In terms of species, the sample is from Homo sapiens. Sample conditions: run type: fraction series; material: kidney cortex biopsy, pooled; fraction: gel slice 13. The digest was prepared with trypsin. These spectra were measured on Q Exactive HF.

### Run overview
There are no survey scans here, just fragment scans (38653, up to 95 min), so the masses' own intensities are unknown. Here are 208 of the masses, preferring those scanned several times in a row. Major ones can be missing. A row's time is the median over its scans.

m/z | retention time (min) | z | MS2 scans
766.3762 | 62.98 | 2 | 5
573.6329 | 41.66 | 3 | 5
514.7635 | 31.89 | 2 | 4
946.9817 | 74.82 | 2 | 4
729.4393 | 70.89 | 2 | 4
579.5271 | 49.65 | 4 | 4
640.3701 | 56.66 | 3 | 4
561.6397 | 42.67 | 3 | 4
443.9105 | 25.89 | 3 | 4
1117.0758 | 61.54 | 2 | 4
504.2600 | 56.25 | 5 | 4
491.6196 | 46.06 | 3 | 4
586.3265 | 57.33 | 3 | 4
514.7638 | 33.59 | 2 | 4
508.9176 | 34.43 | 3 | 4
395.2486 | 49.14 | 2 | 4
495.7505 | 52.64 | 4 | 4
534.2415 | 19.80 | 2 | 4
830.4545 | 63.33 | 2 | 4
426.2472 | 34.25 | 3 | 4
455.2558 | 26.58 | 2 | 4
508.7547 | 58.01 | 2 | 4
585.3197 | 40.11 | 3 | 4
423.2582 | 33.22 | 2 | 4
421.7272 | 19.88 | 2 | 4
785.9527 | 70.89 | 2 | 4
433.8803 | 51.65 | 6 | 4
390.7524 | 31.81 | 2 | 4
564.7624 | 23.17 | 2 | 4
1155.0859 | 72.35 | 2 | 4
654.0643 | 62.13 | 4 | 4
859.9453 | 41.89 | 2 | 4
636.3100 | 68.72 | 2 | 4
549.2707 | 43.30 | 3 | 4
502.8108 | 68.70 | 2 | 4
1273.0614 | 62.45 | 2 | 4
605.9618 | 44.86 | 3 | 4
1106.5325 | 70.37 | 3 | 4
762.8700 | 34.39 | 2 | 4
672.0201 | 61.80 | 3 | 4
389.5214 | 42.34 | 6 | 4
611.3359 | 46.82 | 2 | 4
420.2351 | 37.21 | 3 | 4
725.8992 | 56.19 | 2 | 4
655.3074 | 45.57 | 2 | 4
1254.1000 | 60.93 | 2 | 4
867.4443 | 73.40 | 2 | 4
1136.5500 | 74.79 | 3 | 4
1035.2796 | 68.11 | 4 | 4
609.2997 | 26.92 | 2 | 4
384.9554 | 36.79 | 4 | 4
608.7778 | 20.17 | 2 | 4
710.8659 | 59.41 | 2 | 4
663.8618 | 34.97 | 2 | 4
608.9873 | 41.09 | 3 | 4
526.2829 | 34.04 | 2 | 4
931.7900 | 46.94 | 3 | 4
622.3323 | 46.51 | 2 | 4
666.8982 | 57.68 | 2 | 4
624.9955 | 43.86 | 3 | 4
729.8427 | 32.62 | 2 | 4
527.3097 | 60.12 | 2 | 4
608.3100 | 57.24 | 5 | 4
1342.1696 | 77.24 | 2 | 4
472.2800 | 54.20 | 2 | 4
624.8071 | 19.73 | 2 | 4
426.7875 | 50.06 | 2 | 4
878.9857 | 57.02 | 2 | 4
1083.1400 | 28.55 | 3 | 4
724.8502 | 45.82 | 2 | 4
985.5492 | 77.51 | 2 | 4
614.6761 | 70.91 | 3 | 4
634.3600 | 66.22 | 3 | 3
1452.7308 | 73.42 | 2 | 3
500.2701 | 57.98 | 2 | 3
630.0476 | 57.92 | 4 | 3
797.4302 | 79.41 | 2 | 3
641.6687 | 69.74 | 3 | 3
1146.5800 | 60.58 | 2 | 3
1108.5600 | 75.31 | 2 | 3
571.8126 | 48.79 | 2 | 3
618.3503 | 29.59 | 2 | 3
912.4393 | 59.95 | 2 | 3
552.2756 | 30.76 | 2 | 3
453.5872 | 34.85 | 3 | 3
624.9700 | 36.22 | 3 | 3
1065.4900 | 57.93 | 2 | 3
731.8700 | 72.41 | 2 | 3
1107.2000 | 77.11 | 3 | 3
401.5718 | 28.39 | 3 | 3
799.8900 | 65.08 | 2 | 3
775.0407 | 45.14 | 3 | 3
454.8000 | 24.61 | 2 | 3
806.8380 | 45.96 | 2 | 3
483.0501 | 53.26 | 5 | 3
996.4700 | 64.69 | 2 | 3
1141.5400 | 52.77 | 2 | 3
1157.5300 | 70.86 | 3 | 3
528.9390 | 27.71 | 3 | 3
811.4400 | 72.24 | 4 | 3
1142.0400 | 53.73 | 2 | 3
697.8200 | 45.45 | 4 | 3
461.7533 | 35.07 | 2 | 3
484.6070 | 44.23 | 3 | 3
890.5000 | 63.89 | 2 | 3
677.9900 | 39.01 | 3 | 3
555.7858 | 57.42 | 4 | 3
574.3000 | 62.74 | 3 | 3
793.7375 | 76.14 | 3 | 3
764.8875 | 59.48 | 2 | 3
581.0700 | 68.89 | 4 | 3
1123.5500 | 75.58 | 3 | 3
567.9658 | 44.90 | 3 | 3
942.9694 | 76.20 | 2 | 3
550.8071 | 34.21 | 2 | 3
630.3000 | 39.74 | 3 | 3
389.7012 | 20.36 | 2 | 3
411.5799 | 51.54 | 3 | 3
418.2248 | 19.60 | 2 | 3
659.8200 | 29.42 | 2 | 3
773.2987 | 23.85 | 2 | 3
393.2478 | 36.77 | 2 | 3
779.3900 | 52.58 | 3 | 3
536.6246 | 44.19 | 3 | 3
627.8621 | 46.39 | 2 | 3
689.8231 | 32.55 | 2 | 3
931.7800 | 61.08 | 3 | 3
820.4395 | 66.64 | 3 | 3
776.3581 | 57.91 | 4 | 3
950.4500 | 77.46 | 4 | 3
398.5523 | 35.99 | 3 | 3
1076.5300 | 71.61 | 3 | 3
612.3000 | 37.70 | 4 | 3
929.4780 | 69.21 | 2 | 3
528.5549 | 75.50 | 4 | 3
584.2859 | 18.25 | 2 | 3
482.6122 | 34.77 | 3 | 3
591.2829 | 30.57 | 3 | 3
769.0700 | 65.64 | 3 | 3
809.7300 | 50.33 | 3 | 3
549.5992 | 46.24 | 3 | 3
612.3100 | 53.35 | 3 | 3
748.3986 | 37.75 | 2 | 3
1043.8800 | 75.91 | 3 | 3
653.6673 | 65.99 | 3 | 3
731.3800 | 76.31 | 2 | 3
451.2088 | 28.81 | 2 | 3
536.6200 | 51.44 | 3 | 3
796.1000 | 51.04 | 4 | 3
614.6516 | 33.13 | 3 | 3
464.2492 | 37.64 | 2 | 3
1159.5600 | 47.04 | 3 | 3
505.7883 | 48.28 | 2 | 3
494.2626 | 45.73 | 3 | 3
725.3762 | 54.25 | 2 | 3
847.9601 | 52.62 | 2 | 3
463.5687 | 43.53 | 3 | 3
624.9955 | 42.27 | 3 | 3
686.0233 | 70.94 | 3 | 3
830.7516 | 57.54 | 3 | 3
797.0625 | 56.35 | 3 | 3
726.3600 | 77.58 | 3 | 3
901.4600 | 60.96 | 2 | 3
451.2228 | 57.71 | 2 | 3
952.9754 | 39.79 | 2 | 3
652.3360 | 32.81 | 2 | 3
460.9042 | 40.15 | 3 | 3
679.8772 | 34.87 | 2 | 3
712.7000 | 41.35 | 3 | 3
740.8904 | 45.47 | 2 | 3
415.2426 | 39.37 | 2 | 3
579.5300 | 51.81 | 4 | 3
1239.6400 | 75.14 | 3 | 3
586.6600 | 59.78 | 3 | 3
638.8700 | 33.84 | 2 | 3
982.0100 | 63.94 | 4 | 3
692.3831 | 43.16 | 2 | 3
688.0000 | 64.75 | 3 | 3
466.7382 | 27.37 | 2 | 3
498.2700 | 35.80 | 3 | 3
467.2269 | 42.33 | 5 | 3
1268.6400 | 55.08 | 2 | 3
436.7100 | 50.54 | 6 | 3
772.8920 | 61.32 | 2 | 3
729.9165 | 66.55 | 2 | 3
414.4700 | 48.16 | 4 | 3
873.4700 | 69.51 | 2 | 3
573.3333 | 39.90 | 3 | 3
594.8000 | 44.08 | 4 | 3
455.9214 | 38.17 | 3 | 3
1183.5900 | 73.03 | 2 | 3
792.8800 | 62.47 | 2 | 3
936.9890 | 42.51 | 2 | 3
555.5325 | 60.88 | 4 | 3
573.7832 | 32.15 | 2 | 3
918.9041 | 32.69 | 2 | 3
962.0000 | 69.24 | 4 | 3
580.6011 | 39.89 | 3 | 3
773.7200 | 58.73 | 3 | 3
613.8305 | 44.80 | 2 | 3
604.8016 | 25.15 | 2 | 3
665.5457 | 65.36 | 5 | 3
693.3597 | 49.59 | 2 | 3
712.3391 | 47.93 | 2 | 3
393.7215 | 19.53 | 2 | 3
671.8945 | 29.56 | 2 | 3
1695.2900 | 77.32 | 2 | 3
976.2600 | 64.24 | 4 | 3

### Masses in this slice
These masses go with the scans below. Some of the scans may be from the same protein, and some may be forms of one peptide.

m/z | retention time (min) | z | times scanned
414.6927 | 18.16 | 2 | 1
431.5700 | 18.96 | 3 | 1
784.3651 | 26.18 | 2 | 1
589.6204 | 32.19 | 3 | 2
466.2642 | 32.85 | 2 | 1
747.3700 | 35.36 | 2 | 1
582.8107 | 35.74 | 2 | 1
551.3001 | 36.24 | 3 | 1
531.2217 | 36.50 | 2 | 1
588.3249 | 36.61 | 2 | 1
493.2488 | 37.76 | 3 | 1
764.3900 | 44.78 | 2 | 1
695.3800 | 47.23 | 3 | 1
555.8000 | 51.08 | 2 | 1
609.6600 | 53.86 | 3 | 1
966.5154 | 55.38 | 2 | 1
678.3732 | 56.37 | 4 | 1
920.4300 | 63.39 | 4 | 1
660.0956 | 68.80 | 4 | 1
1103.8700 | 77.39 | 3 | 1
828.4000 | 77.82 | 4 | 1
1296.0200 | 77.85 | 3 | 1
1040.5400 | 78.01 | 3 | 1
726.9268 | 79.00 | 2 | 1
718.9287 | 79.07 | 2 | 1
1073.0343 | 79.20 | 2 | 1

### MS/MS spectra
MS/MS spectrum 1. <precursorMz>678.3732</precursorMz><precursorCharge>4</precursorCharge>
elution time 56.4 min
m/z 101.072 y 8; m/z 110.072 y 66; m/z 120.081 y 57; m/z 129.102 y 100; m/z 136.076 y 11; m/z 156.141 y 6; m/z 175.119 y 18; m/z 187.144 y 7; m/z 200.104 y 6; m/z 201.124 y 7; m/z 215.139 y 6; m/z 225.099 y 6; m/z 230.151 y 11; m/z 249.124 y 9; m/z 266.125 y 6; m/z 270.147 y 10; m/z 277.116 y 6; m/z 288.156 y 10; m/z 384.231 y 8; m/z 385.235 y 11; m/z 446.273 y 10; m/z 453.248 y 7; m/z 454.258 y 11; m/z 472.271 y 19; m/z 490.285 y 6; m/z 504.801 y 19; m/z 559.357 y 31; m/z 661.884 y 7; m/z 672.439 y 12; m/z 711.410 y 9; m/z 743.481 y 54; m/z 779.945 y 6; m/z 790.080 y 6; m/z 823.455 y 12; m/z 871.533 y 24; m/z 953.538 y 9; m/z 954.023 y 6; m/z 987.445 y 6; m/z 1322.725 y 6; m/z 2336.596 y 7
Ranking: no confident match

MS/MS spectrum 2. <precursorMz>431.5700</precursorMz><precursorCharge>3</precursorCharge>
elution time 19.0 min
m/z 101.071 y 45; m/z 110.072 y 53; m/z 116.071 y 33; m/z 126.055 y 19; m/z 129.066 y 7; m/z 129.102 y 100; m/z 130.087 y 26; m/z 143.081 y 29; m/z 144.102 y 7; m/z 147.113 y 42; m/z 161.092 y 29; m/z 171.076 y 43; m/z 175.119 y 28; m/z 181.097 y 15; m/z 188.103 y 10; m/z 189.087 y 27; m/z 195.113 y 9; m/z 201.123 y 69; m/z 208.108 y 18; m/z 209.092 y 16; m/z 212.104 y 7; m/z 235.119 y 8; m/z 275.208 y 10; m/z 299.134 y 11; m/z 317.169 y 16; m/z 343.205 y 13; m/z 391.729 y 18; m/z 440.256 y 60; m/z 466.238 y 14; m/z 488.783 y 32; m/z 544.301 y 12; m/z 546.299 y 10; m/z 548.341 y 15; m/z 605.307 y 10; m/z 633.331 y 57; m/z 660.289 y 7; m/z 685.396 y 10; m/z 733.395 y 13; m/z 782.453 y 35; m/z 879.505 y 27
Ranking: {"STQPPPHSSVKK": "very strong, 99%"}
Source protein: Arf-GAP domain and FG repeat-containing protein 2 (AGFG2, O95081)
Annotated peaks:
mz,ion
101.071,imm Q
110.072,imm H
129.102,y1-H2O+
130.087,y1-NH3+
147.113,y1+
161.092,a2+
171.076,b2-H2O+
189.087,b2+
195.113,int PP
235.119,int PH
275.208,y2+
299.134,b3-H2O+
343.205,y6++
391.729,y7++
440.256,y8++
488.783,y9++
544.301,y10-NH3++
548.341,y5+
605.307,int PPHSSV
685.396,y6+
782.453,y7+
879.505,y8+

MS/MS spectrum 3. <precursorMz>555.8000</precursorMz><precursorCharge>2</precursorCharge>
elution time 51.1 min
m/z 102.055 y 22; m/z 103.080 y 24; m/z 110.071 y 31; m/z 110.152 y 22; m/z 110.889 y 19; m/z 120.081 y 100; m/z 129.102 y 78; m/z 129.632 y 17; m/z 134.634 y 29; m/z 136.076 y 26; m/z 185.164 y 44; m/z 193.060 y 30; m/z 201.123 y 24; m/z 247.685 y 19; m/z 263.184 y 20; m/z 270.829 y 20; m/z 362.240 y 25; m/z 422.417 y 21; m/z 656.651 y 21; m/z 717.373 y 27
Ranking: none found

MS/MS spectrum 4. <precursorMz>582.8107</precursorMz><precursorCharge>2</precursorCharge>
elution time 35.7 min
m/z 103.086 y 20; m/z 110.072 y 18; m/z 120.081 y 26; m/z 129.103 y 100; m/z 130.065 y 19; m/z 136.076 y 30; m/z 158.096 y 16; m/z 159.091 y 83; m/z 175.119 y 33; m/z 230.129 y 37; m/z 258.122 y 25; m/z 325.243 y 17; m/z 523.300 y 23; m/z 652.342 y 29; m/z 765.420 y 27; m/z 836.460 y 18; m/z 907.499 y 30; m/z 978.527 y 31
Ranking: {"WAAALEGYRK": "very strong, 99%"}
Source protein: GA-binding protein alpha chain (GABPA, Q06546)
Annotated peaks:
mz,ion
129.103,y1-H2O+
136.076,imm Y
159.091,imm W
230.129,a2+
258.122,b2+
523.300,y4+
652.342,y5+
765.420,y6+
836.460,y7+
907.499,y8+
978.527,y9+

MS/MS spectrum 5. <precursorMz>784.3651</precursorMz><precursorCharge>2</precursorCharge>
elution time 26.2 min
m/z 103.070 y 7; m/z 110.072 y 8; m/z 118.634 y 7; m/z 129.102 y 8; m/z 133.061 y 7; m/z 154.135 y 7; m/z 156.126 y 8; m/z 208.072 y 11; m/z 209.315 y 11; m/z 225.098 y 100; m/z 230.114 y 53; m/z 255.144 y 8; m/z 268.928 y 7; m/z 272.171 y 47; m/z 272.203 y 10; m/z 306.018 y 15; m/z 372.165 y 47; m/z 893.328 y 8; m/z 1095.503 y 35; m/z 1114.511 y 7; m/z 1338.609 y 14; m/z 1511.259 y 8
Ranking: {"SHFTPNSRNPAEPN": "strong, 90%"}
Source protein: Homogentisate 1,2-dioxygenase (HGD, Q93099)
Annotated peaks:
mz,ion
110.072,imm H
133.061,y1+
225.098,b2+
230.114,y2+
372.165,b3+
1095.503,y10+
1338.609,b12+

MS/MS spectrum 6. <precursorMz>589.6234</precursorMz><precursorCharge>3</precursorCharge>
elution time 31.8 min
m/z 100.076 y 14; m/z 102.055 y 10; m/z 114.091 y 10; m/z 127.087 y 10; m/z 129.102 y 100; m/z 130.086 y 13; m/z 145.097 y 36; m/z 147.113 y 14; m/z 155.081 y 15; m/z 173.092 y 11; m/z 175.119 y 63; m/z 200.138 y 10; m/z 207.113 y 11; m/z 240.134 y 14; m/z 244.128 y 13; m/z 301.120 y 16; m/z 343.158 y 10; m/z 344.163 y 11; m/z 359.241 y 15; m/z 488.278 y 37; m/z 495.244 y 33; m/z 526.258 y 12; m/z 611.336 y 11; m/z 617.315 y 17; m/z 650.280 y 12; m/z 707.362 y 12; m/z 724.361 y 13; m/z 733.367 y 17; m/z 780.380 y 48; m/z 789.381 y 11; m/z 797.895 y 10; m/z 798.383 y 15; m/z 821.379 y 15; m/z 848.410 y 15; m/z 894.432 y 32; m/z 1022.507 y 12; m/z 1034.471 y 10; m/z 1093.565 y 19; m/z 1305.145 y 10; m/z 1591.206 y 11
Ranking: {"ATEEDKAKNYEEALR": "very strong, 99%"}
Source protein: Vacuolar protein sorting-associated protein 4A (VPS4A, Q9UN37)
Annotated peaks:
mz,ion
102.055,imm E
145.097,a2+
155.081,b2-H2O+
173.092,b2+
175.119,y1+
200.138,int KA
244.128,int DK
359.241,y3+
488.278,y4+
611.336,y10++
617.315,y5+
724.361,y12-H2O++
733.367,y12++
780.380,y6+
789.381,y13-NH3++
797.895,y13++
848.410,y14++
894.432,y7+
1022.507,y8+
1093.565,y9+

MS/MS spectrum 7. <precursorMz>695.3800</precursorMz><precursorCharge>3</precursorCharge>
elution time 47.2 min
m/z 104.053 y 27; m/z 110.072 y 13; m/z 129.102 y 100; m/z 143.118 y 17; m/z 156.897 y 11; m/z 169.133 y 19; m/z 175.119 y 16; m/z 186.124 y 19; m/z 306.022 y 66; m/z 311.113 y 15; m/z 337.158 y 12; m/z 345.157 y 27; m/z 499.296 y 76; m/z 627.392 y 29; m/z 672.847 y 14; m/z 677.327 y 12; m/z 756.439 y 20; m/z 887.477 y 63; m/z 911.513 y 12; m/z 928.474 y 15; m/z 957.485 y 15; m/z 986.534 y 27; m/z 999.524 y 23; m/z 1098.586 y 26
Ranking: {"KLQEQLMGAVVMEKPNIR": "strong, 90%"}
Source protein: Vacuolar protein sorting-associated protein 4A (VPS4A, Q9UN37)
Annotated peaks:
mz,ion
104.053,imm M
175.119,y1+
499.296,b4+
627.392,y5+
672.847,y12++
756.439,y6+
887.477,y7+
928.474,b8+
986.534,y8+
999.524,b9+
1098.586,b10+

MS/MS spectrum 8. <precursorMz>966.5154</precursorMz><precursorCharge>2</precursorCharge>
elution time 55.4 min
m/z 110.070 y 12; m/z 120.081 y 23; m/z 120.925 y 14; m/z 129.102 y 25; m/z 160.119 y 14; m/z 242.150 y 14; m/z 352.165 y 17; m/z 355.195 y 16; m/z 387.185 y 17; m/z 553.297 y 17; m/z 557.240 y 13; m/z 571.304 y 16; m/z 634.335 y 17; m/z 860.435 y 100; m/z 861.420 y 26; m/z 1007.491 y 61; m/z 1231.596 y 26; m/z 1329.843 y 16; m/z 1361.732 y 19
Ranking: {"ALGTEVIQLFPEKGNMGK": "strong, 90%"}
Source protein: Apoptosis-inducing factor 1, mitochondrial (AIFM1, O95831)
Annotated peaks:
mz,ion
120.081,imm F
129.102,y1-H2O+
242.150,b3+
355.195,int PEK
387.185,int GTEV
553.297,b6-H2O+
571.304,b6+
634.335,y6+
860.435,y8+
1007.491,y9+
1231.596,y11-NH3+
1361.732,y12+

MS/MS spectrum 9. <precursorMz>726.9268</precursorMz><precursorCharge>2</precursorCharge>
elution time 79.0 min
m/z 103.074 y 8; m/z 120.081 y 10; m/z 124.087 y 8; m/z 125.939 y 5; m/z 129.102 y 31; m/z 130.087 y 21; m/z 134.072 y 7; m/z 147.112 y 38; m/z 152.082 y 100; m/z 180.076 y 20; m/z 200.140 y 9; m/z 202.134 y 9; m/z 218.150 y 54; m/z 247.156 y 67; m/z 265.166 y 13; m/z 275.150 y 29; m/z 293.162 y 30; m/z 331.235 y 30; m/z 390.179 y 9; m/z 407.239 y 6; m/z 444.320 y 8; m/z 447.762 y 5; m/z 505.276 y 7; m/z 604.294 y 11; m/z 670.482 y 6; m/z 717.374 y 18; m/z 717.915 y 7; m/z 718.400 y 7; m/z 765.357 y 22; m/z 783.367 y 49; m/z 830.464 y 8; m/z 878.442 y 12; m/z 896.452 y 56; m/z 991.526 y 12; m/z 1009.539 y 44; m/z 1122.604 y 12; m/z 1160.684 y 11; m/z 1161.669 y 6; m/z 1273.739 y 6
Ranking: {"[Acetyl]-HLDFLDILLLAK": "strong, 90%"}
Source protein: Cytochrome P450 4A11 (CYP4A11, Q02928) (or a close relative)
Annotated peaks:
mz,ion
120.081,imm F
129.102,y1-H2O+
130.087,y1-NH3+
147.112,y1+
152.082,a1+
180.076,b1+
200.140,y2-H2O+
218.150,y2+
265.166,a2+
275.150,b2-H2O+
293.162,b2+
331.235,y3+
390.179,b3-H2O+
444.320,y4+
505.276,b8++
670.482,y6+
717.915,prec-H2O++
718.400,prec-NH3++
765.357,b6-H2O+
783.367,b6+
878.442,b7-H2O+
896.452,b7+
991.526,b8-H2O+
1009.539,b8+
1122.604,b9+
1160.684,y10+

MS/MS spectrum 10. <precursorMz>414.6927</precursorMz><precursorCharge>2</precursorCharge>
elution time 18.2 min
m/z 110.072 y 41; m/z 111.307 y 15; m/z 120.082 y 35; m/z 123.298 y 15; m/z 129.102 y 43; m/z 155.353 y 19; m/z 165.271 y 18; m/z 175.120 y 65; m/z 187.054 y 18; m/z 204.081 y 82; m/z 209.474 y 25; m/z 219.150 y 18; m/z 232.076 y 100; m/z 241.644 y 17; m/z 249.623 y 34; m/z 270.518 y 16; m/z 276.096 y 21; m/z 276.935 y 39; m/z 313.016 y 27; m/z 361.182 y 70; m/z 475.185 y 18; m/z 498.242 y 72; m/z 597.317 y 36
Ranking: {"C[Carbamidomethyl]AVHGER": "very strong, 98%"}
Source protein: E3 ubiquitin-protein ligase TRIM21 (TRIM21, P19474)
Annotated peaks:
mz,ion
110.072,imm H
175.120,y1+
204.081,a2+
232.076,b2+
249.623,y4++
361.182,y3+
498.242,y4+
597.317,y5+

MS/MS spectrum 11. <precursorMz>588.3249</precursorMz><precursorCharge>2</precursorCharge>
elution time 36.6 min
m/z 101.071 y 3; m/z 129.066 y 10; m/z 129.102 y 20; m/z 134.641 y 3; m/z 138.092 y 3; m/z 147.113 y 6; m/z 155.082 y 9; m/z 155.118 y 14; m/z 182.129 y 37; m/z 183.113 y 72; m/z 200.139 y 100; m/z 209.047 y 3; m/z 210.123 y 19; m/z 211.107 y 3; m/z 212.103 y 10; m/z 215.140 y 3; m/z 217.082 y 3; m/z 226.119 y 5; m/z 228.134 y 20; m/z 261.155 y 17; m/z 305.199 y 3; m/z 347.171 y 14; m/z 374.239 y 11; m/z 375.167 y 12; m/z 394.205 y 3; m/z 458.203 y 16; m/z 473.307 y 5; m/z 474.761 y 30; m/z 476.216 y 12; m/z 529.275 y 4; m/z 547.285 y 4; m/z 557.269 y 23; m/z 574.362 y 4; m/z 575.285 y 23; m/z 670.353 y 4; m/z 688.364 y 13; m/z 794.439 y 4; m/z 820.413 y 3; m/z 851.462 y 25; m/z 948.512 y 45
Ranking: {"QVPGGYTVINK": "very strong, 99%"}
Source protein: Homogentisate 1,2-dioxygenase (HGD, Q93099)
Annotated peaks:
mz,ion
101.071,a1+
129.102,y1-H2O+
147.113,y1+
155.082,int PG
200.139,a2+
210.123,b2-H2O+
211.107,b2-NH3+
212.103,int PGG
228.134,b2+
261.155,y2+
374.239,y3+
375.167,int PGGY
473.307,y4+
474.761,y9++
476.216,int PGGYT
575.285,int PGGYTV
794.439,y7+
851.462,y8+
948.512,y9+

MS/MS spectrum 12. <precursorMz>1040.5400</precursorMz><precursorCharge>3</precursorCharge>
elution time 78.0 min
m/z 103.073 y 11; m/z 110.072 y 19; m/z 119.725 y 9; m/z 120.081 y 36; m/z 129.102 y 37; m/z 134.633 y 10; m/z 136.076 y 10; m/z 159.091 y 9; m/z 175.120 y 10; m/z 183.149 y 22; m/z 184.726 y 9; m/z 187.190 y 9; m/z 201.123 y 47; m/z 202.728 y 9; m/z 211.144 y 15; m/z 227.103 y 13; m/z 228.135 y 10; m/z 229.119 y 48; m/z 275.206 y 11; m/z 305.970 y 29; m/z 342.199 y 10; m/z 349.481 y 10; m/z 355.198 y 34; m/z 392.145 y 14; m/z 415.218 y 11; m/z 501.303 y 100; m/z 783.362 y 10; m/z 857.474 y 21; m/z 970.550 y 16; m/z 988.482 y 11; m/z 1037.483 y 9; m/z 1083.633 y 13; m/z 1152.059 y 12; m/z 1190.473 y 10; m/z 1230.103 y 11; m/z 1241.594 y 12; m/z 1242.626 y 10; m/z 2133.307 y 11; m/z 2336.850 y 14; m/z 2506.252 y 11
Ranking: {"DILNTVADRC[Carbamidomethyl]EMLFEDLLLNEIPEKK as its M+1 isotope": "moderate, 80%", "DILN[Deamidated]TVADRC[Carbamidomethyl]EMLFEDLLLNEIPEKK": "very weak, 5%"}
Source protein: Protein odr-4 homolog (ODR4, Q5SWX8)
Annotated peaks, assuming the first:
mz,ion
120.081,imm F
129.102,y1-H2O+
183.149,int IP-CO
201.123,a2+
211.144,int IP
227.103,int PE
228.135,int LN
229.119,b2+
275.206,y2+
342.199,b3+
355.198,int PEK
392.145,int FED
501.303,y4+
857.474,y7+
970.550,y8+
1083.633,y9+

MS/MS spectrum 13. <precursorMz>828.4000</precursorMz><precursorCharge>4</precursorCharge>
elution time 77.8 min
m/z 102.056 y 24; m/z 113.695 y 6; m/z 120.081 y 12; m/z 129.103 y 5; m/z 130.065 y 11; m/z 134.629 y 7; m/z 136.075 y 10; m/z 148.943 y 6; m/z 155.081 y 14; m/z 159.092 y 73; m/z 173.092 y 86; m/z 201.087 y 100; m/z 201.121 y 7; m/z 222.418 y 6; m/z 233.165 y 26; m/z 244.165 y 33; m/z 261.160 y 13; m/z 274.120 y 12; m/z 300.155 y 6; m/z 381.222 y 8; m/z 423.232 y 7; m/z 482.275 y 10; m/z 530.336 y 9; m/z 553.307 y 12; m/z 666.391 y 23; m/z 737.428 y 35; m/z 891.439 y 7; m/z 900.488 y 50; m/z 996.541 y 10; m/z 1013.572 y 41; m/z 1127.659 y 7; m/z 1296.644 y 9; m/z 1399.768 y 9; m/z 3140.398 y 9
Ranking: {"AEVDTFMFEGHDTTASGISWILYALATHPK as its M+2 isotope": "strong, 90%"}
Source protein: Cytochrome P450 4A11 (CYP4A11, Q02928) (or a close relative)
Annotated peaks:
mz,ion
102.056,imm E
120.081,imm F
129.103,y1-H2O+
136.075,imm Y
159.092,imm W
173.092,a2+
201.087,b2+
201.121,int IS
244.165,y2+
274.120,int SW
300.155,b3+
381.222,y3+
423.232,int LATH
482.275,y4+
553.307,y5+
666.391,y6+
737.428,y7+
900.488,y8+
996.541,y9-NH3+
1013.572,y9+
1399.768,y12+

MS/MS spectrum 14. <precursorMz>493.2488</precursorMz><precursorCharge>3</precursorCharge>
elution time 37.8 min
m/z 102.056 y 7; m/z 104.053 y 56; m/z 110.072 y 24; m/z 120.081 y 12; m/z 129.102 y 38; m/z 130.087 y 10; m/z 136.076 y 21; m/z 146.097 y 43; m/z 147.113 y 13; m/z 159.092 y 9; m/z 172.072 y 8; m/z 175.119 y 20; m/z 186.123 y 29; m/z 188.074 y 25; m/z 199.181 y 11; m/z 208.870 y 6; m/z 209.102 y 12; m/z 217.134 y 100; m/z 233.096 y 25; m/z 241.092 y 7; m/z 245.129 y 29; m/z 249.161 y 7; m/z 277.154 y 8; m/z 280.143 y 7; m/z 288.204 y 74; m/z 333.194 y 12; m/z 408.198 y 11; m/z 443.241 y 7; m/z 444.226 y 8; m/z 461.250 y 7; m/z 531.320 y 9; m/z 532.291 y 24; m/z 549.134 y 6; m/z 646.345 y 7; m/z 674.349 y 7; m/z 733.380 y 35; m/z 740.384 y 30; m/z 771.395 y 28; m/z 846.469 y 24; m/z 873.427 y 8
Ranking: {"MENGSILSDKDLR": "very strong, 99%"}
Source protein: Cytochrome P450 4A11 (CYP4A11, Q02928) (or a close relative)
Annotated peaks:
mz,ion
102.056,imm E
104.053,imm M
175.119,y1+
233.096,a2+
288.204,y2+
531.320,y4+
646.345,y5+
733.380,y6+
846.469,y7+

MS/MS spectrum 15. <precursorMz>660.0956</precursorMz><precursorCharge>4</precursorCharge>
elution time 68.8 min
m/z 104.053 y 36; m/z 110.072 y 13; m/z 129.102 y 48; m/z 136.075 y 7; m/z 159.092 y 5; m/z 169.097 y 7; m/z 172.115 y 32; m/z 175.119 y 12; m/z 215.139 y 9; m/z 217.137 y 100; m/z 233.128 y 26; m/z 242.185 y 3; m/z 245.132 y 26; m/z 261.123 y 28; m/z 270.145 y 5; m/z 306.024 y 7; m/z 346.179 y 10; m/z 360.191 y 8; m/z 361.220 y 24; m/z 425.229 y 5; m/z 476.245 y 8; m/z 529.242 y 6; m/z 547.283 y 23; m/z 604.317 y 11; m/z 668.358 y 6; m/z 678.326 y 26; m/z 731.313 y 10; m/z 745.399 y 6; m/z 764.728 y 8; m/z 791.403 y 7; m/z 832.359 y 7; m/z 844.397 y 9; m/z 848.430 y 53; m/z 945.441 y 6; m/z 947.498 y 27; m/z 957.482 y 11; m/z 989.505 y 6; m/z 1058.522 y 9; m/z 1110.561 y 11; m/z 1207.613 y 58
Ranking: {"MLTPAFHYDILKPYVGLMADSVR": "very strong, 99%"}
Source protein: Cytochrome P450 4A11 (CYP4A11, Q02928)
Annotated peaks:
mz,ion
104.053,imm M
110.072,imm H
136.075,imm Y
169.097,int PA
175.119,y1+
215.139,int LT
217.137,a2+
233.128,int PY-CO
242.185,int LK
245.132,b2+
261.123,int PY
270.145,int TPA
346.179,b3+
360.191,int PYV
361.220,y3+
476.245,y4+
529.242,int HYDI
547.283,y5+
604.317,y11++
668.358,y12++
678.326,y6+
731.313,int PAFHYD
764.728,y20+++
791.403,y7+
848.430,y8+
947.498,y9+
1110.561,y10+
1207.613,y11+

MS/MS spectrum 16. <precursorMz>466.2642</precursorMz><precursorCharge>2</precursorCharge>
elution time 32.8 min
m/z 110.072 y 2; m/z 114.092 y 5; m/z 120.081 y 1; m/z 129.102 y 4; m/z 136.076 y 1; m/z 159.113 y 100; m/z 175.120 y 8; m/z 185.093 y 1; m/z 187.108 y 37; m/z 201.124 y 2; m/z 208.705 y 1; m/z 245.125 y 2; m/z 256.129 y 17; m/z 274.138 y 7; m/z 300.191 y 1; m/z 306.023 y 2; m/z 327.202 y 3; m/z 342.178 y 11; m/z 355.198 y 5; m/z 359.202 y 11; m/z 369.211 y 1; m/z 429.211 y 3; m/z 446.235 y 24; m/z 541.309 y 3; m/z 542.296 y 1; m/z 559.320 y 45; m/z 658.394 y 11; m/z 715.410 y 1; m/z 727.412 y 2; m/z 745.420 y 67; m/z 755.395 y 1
Ranking: {"SVSVLSPSR": "very strong, 99%"}
Source protein: Cytochrome P450 4A11 (CYP4A11, Q02928) (or a close relative)
Annotated peaks:
mz,ion
159.113,a2+
175.120,y1+
185.093,int SP
187.108,b2+
201.124,int LS
245.125,y2-NH3+
256.129,b3-H2O+
274.138,b3+
300.191,int SVL
342.178,y3-NH3+
355.198,b4-H2O+
359.202,y3+
429.211,y4-NH3+
446.235,y4+
541.309,y5-H2O+
542.296,y5-NH3+
559.320,y5+
658.394,y6+
727.412,y7-H2O+
745.420,y7+

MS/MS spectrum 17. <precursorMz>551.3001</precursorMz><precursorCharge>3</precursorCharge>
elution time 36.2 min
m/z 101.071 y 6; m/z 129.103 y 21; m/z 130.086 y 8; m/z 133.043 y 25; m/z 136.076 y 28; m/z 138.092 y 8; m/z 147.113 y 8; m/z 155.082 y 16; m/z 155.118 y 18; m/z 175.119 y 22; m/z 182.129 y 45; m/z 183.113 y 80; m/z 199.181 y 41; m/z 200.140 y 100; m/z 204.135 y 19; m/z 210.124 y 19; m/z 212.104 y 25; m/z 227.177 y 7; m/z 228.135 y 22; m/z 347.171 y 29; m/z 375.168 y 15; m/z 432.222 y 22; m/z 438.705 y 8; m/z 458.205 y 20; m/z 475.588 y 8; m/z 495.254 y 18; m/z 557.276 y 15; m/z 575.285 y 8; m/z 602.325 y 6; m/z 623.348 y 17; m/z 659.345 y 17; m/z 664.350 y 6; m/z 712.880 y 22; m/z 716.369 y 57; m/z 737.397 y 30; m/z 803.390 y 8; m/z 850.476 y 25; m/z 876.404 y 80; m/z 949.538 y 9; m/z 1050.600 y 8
Relative to scan 11, the neutral mass is about 476.24 Da heavier. Recurring here: that scan's b2+ and y1+. Shifted by that mass, divided by the ion's charge: scan 11's y2+ to 737.397 (y6+ here), y3+ to 850.476 (y7+ here), y4+ to 949.538 (y8+ here), y9++ to 712.880 (y13++ here).
Ranking: {"QVPGGYTVINKYQGK": "very strong, 99%"}
Source protein: Homogentisate 1,2-dioxygenase (HGD, Q93099)
Annotated peaks:
mz,ion
101.071,a1+
129.103,y1-H2O+
130.086,y1-NH3+
136.076,imm Y
147.113,y1+
155.082,int PG
200.140,a2+
204.135,y2+
210.124,b2-H2O+
212.104,int PGG
228.135,b2+
375.168,int PGGY
475.588,y13+++
495.254,y4+
575.285,int PGGYTV
623.348,y5+
664.350,y12++
712.880,y13++
716.369,b13-NH3++
737.397,y6+
850.476,y7+
949.538,y8+
1050.600,y9+
Probably co-isolated: LLC[Carbamidomethyl]GGGIAADR/2 at m/z 551.79, with y1+ 175.119, b2+ 227.177, y4+ 432.222, y6+ 602.325, y7+ 659.345, y9+ 876.404

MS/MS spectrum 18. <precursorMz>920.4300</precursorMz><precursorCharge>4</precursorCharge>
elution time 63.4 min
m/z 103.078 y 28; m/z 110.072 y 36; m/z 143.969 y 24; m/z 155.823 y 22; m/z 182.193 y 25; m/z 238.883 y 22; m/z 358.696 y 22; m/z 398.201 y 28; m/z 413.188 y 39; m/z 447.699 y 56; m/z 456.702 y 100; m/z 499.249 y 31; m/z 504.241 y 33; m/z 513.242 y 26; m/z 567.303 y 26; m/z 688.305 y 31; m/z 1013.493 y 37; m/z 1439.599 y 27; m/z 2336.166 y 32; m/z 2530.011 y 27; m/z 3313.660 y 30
Ranking: {"C[Carbamidomethyl]REEIHSLLGDGASITWNHLDQMPYTTMC[Carbamidomethyl]IK as its M+2 isotope": "very weak, 35%", "C[Carbamidomethyl]REEIHSLLGDGASITWN[Deamidated]HLDQMPYTTMC[Carbamidomethyl]IK as its M+1 isotope": "very weak, 20%"}
Source protein: Cytochrome P450 4A11 (CYP4A11, Q02928), if the peptide is right
Annotated peaks, assuming the first:
mz,ion
110.072,imm H
413.188,b6++
447.699,b7-H2O++
456.702,b7++
504.241,b8-H2O++
513.242,b8++
688.305,b5+
1013.493,y8+

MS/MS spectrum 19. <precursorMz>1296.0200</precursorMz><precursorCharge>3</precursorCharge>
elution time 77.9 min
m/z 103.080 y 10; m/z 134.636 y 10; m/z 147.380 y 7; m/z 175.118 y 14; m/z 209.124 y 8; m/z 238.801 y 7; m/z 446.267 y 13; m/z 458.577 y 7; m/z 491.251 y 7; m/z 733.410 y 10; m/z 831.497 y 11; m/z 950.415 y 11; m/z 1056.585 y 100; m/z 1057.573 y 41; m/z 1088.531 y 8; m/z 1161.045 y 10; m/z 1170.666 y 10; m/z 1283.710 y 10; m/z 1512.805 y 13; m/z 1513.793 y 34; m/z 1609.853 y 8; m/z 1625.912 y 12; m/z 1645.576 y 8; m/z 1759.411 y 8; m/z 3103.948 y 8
Ranking: {"IKTEFLVQMQGVGNNNDGTLVLGATNIPWVLDSAIR as its M+2 isotope": "very weak, 35%", "IKTEFLVQMQGVGNNN[Deamidated]DGTLVLGATNIPWVLDSAIR as its M+1 isotope": "very weak, 5%", "IKTEFLVQMQGVGN[Deamidated]NNDGTLVLGATNIPWVLDSAIR as its M+1 isotope": "very weak, 5%", "IKTEFLVQMQGVGNN[Deamidated]NDGTLVLGATNIPWVLDSAIR as its M+1 isotope": "very weak, 5%"}
Source protein: Vacuolar protein sorting-associated protein 4A (VPS4A, Q9UN37), if the peptide is right
Annotated peaks, assuming the first:
mz,ion
175.118,y1+
446.267,y4+
491.251,int TEFL
831.497,b7+
1056.585,y9+
1283.710,y11+
1512.805,y14+
1625.912,y15+

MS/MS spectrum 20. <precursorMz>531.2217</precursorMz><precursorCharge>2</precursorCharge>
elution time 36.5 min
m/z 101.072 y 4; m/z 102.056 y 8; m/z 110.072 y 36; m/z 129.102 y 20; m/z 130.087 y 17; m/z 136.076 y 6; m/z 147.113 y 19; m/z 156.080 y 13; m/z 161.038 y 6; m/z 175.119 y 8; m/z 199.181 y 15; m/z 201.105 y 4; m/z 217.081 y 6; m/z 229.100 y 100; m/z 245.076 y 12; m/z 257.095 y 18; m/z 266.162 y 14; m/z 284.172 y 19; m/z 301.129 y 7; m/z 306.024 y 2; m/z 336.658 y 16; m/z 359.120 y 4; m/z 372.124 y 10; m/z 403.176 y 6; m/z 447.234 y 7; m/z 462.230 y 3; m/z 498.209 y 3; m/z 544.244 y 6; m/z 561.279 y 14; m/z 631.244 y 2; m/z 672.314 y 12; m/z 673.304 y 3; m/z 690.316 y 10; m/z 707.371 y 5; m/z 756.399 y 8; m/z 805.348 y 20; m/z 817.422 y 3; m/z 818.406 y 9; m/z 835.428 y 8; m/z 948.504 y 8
Ranking: {"C[Pyro-carbamidomethyl]LDENYHK": "moderate, 75%"}
Source protein: Homogentisate 1,2-dioxygenase (HGD, Q93099), if the peptide is right
Annotated peaks:
mz,ion
102.056,imm E
110.072,imm H
129.102,y1-H2O+
130.087,y1-NH3+
136.076,imm Y
147.113,y1+
217.081,int DE-CO
229.100,a2+
245.076,int DE
257.095,b2+
266.162,y2-H2O+
284.172,y2+
301.129,int YH
336.658,y5-H2O++
359.120,int DEN
372.124,b3+
403.176,y6++
447.234,y3+
544.244,y4-NH3+
561.279,y4+
672.314,y5-H2O+
690.316,y5+
805.348,y6+

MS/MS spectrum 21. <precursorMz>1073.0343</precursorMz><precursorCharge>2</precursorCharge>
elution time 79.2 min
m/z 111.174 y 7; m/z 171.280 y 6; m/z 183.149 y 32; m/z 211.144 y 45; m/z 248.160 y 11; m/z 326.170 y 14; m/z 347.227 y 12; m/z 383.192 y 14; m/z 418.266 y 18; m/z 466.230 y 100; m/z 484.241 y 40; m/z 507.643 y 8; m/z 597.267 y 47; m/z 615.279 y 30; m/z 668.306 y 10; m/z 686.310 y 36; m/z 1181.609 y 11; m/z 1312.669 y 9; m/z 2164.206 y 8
Ranking: {"[Delta:H(2)C(2)]-IADGTMAFMFESSLSLAVTK": "strong, 90%"}
Source protein: Homogentisate 1,2-dioxygenase (HGD, Q93099)
Annotated peaks:
mz,ion
183.149,a2+
211.144,b2+
248.160,y2+
326.170,b3+
347.227,y3+
383.192,b4+
418.266,y4+
466.230,b5-H2O+
484.241,b5+
597.267,b6-H2O+
615.279,b6+
668.306,b7-H2O+
686.310,b7+
1312.669,y12+

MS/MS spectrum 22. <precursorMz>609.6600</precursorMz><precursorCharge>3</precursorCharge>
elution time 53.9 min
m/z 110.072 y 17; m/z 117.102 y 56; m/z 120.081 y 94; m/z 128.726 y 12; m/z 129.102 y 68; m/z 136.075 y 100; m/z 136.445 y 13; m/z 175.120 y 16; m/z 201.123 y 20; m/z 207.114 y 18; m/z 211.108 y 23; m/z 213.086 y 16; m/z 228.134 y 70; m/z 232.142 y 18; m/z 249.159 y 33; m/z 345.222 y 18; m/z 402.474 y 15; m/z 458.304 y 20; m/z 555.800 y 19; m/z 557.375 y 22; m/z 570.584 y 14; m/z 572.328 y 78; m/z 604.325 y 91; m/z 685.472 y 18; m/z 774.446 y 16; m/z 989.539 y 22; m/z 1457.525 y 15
Ranking: {"VQLYDPDYM[Oxidation]KVILGR as its M+1 isotope": "very strong, 99%"}
Source protein: Cytochrome P450 4A11 (CYP4A11, Q02928) (or a close relative)
Annotated peaks:
mz,ion
136.075,imm Y
175.120,y1+
211.108,b2-NH3+
213.086,int DP
228.134,b2+
232.142,y2+
345.222,y3+
458.304,y4+
555.800,y9++
557.375,y5+
572.328,y10-CH4SO++
604.325,y10++
685.472,y6+

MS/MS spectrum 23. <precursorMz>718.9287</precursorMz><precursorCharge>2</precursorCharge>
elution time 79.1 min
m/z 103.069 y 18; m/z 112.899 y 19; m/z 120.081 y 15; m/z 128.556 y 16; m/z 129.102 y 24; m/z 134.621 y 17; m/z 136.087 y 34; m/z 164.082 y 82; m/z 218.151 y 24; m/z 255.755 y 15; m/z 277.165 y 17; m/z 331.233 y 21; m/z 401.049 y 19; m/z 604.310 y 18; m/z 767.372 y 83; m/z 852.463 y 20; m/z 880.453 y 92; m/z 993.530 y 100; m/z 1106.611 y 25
Against scan 9, the neutral mass is about 16.00 Da lighter. Recurring here: scan 9's y2+ and y3+. Shifted by that mass: that scan's b1+ to 164.082, b2+ to 277.165, b6+ to 767.372, b7+ to 880.453, b8+ to 993.530.
Ranking: {"[Delta:H(2)C(2)]-HLDFLDILLLAK": "strong, 85%"}
Source protein: Cytochrome P450 4A11 (CYP4A11, Q02928) (or a close relative)
Annotated peaks:
mz,ion
120.081,imm F
129.102,y1-H2O+
136.087,a1+
164.082,b1+
218.151,y2+
277.165,b2+
331.233,y3+
767.372,b6+
852.463,a7+
880.453,b7+
993.530,b8+
1106.611,b9+

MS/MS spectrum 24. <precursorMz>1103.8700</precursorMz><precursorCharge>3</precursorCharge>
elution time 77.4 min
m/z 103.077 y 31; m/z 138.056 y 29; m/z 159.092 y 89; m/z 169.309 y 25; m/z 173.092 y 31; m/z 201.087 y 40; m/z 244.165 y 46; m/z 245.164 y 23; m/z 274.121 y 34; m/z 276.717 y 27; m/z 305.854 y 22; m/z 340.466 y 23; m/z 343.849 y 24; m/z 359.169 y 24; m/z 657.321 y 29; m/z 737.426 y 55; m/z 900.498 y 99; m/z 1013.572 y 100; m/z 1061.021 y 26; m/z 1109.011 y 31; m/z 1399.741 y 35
Ranking: {"AEVDTFMFEGHDTTASGISWILYALATHPK as its M+1 isotope": "weak, 60%"}
Source protein: Cytochrome P450 4A11 (CYP4A11, Q02928) (or a close relative), if the peptide is right
Annotated peaks:
mz,ion
159.092,imm W
173.092,a2+
201.087,b2+
244.165,y2+
737.426,y7+
900.498,y8+
1013.572,y9+

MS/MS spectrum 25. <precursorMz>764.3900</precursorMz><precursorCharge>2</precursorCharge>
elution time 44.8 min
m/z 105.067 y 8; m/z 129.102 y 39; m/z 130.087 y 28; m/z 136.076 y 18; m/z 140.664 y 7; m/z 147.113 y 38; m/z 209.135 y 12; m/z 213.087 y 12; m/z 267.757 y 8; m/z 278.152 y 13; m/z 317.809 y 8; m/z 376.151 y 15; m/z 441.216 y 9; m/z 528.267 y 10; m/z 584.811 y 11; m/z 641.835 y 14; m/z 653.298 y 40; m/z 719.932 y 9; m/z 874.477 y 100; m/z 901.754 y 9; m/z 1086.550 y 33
Ranking: {"VRVQLYDPDYMK as its M+1 isotope": "strong, 90%"}
Source protein: Cytochrome P450 4A11 (CYP4A11, Q02928) (or a close relative)
Annotated peaks:
mz,ion
129.102,y1-H2O+
130.087,y1-NH3+
136.076,imm Y
147.113,y1+
213.087,int DP
278.152,y2+
376.151,y6-NH3++
441.216,y3+
653.298,y5+
874.477,b7+
1086.550,b9+

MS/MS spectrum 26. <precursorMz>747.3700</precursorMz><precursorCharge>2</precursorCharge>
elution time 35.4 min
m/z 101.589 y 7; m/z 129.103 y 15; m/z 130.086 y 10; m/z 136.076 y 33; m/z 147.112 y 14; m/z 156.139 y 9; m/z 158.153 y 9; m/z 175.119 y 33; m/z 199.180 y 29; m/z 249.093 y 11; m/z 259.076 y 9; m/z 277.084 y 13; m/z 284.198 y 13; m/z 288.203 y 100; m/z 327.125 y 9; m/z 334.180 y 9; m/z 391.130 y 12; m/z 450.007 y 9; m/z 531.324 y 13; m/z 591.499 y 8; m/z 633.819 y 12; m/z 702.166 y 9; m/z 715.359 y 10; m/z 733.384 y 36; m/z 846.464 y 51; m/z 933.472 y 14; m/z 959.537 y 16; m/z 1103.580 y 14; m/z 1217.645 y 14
Compared with scan 14, the neutral mass is about 16.00 Da heavier. The peaks in common include that scan's y1+, y2+, y4+, y6+ and y7+.
Ranking: {"M[Oxidation]ENGSILSDKDLR": "very strong, 99%"}
Source protein: Cytochrome P450 4A11 (CYP4A11, Q02928) (or a close relative)
Annotated peaks:
mz,ion
175.119,y1+
249.093,a2+
259.076,b2-H2O+
277.084,b2+
288.203,y2+
391.130,b3+
531.324,y4+
733.384,y6+
846.464,y7+
1217.645,y11+

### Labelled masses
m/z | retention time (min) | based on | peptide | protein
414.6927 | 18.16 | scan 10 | C[Carbamidomethyl]AVHGER | TRIM21
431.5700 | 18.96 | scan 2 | STQPPPHSSVKK | AGFG2
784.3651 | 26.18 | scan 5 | SHFTPNSRNPAEPN | HGD
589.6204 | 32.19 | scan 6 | ATEEDKAKNYEEALR | VPS4A
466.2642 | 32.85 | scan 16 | SVSVLSPSR | CYP4A11 (or a close relative)
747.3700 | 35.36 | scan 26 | M[Oxidation]ENGSILSDKDLR | CYP4A11 (or a close relative)
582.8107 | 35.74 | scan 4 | WAAALEGYRK | GABPA
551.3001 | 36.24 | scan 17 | QVPGGYTVINKYQGK | HGD
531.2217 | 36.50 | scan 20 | C[Pyro-carbamidomethyl]LDENYHK (uncertain) | HGD, if the peptide is right
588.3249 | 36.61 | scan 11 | QVPGGYTVINK | HGD
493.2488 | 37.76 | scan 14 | MENGSILSDKDLR | CYP4A11 (or a close relative)
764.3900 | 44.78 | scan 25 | VRVQLYDPDYMK as its M+1 isotope | CYP4A11 (or a close relative)
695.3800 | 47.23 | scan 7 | KLQEQLMGAVVMEKPNIR | VPS4A
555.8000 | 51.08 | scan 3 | unlabelled | -
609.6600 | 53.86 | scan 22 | VQLYDPDYM[Oxidation]KVILGR as its M+1 isotope | CYP4A11 (or a close relative)
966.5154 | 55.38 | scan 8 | ALGTEVIQLFPEKGNMGK | AIFM1
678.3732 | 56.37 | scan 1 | unlabelled | -
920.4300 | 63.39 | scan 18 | C[Carbamidomethyl]REEIHSLLGDGASITWNHLDQMPYTTMC[Carbamidomethyl]IK as its M+2 isotope (only a guess) | CYP4A11, if the peptide is right
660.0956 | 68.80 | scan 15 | MLTPAFHYDILKPYVGLMADSVR | CYP4A11
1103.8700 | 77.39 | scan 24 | AEVDTFMFEGHDTTASGISWILYALATHPK as its M+1 isotope (uncertain) | CYP4A11 (or a close relative), if the peptide is right
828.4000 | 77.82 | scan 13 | AEVDTFMFEGHDTTASGISWILYALATHPK as its M+2 isotope | CYP4A11 (or a close relative)
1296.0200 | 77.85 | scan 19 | IKTEFLVQMQGVGNNNDGTLVLGATNIPWVLDSAIR as its M+2 isotope (only a guess) | VPS4A, if the peptide is right
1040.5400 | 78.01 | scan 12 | DILNTVADRC[Carbamidomethyl]EMLFEDLLLNEIPEKK as its M+1 isotope (uncertain) | ODR4
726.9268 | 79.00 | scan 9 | [Acetyl]-HLDFLDILLLAK | CYP4A11 (or a close relative)
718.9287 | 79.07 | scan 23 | [Delta:H(2)C(2)]-HLDFLDILLLAK | CYP4A11 (or a close relative)
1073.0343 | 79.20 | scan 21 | [Delta:H(2)C(2)]-IADGTMAFMFESSLSLAVTK | HGD

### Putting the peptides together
- Scans 5, 11, 17 and 21: 4 peptides of Homogentisate 1,2-dioxygenase (HGD, Q93099). These scans cover residues 238-252, 391-410 and 432-445 of its 445 residues. Scan 20 may belong here too.
- Scans 6 and 7: 2 peptides of Vacuolar protein sorting-associated protein 4A (VPS4A, Q9UN37). These scans cover residues 16-30 and 108-125 of its 437 residues. Scan 19 may belong here too.
- Scans 9, 13, 14, 15, 16, 22, 23, 25 and 26: 7 peptides of Cytochrome P450 4A11 (CYP4A11, Q02928). These scans cover residues 2-10, 95-111, 145-167 and 288-342 of its 519 residues. 6 of the peptides could also come from a close relative. Scans 18 and 24 may belong here too.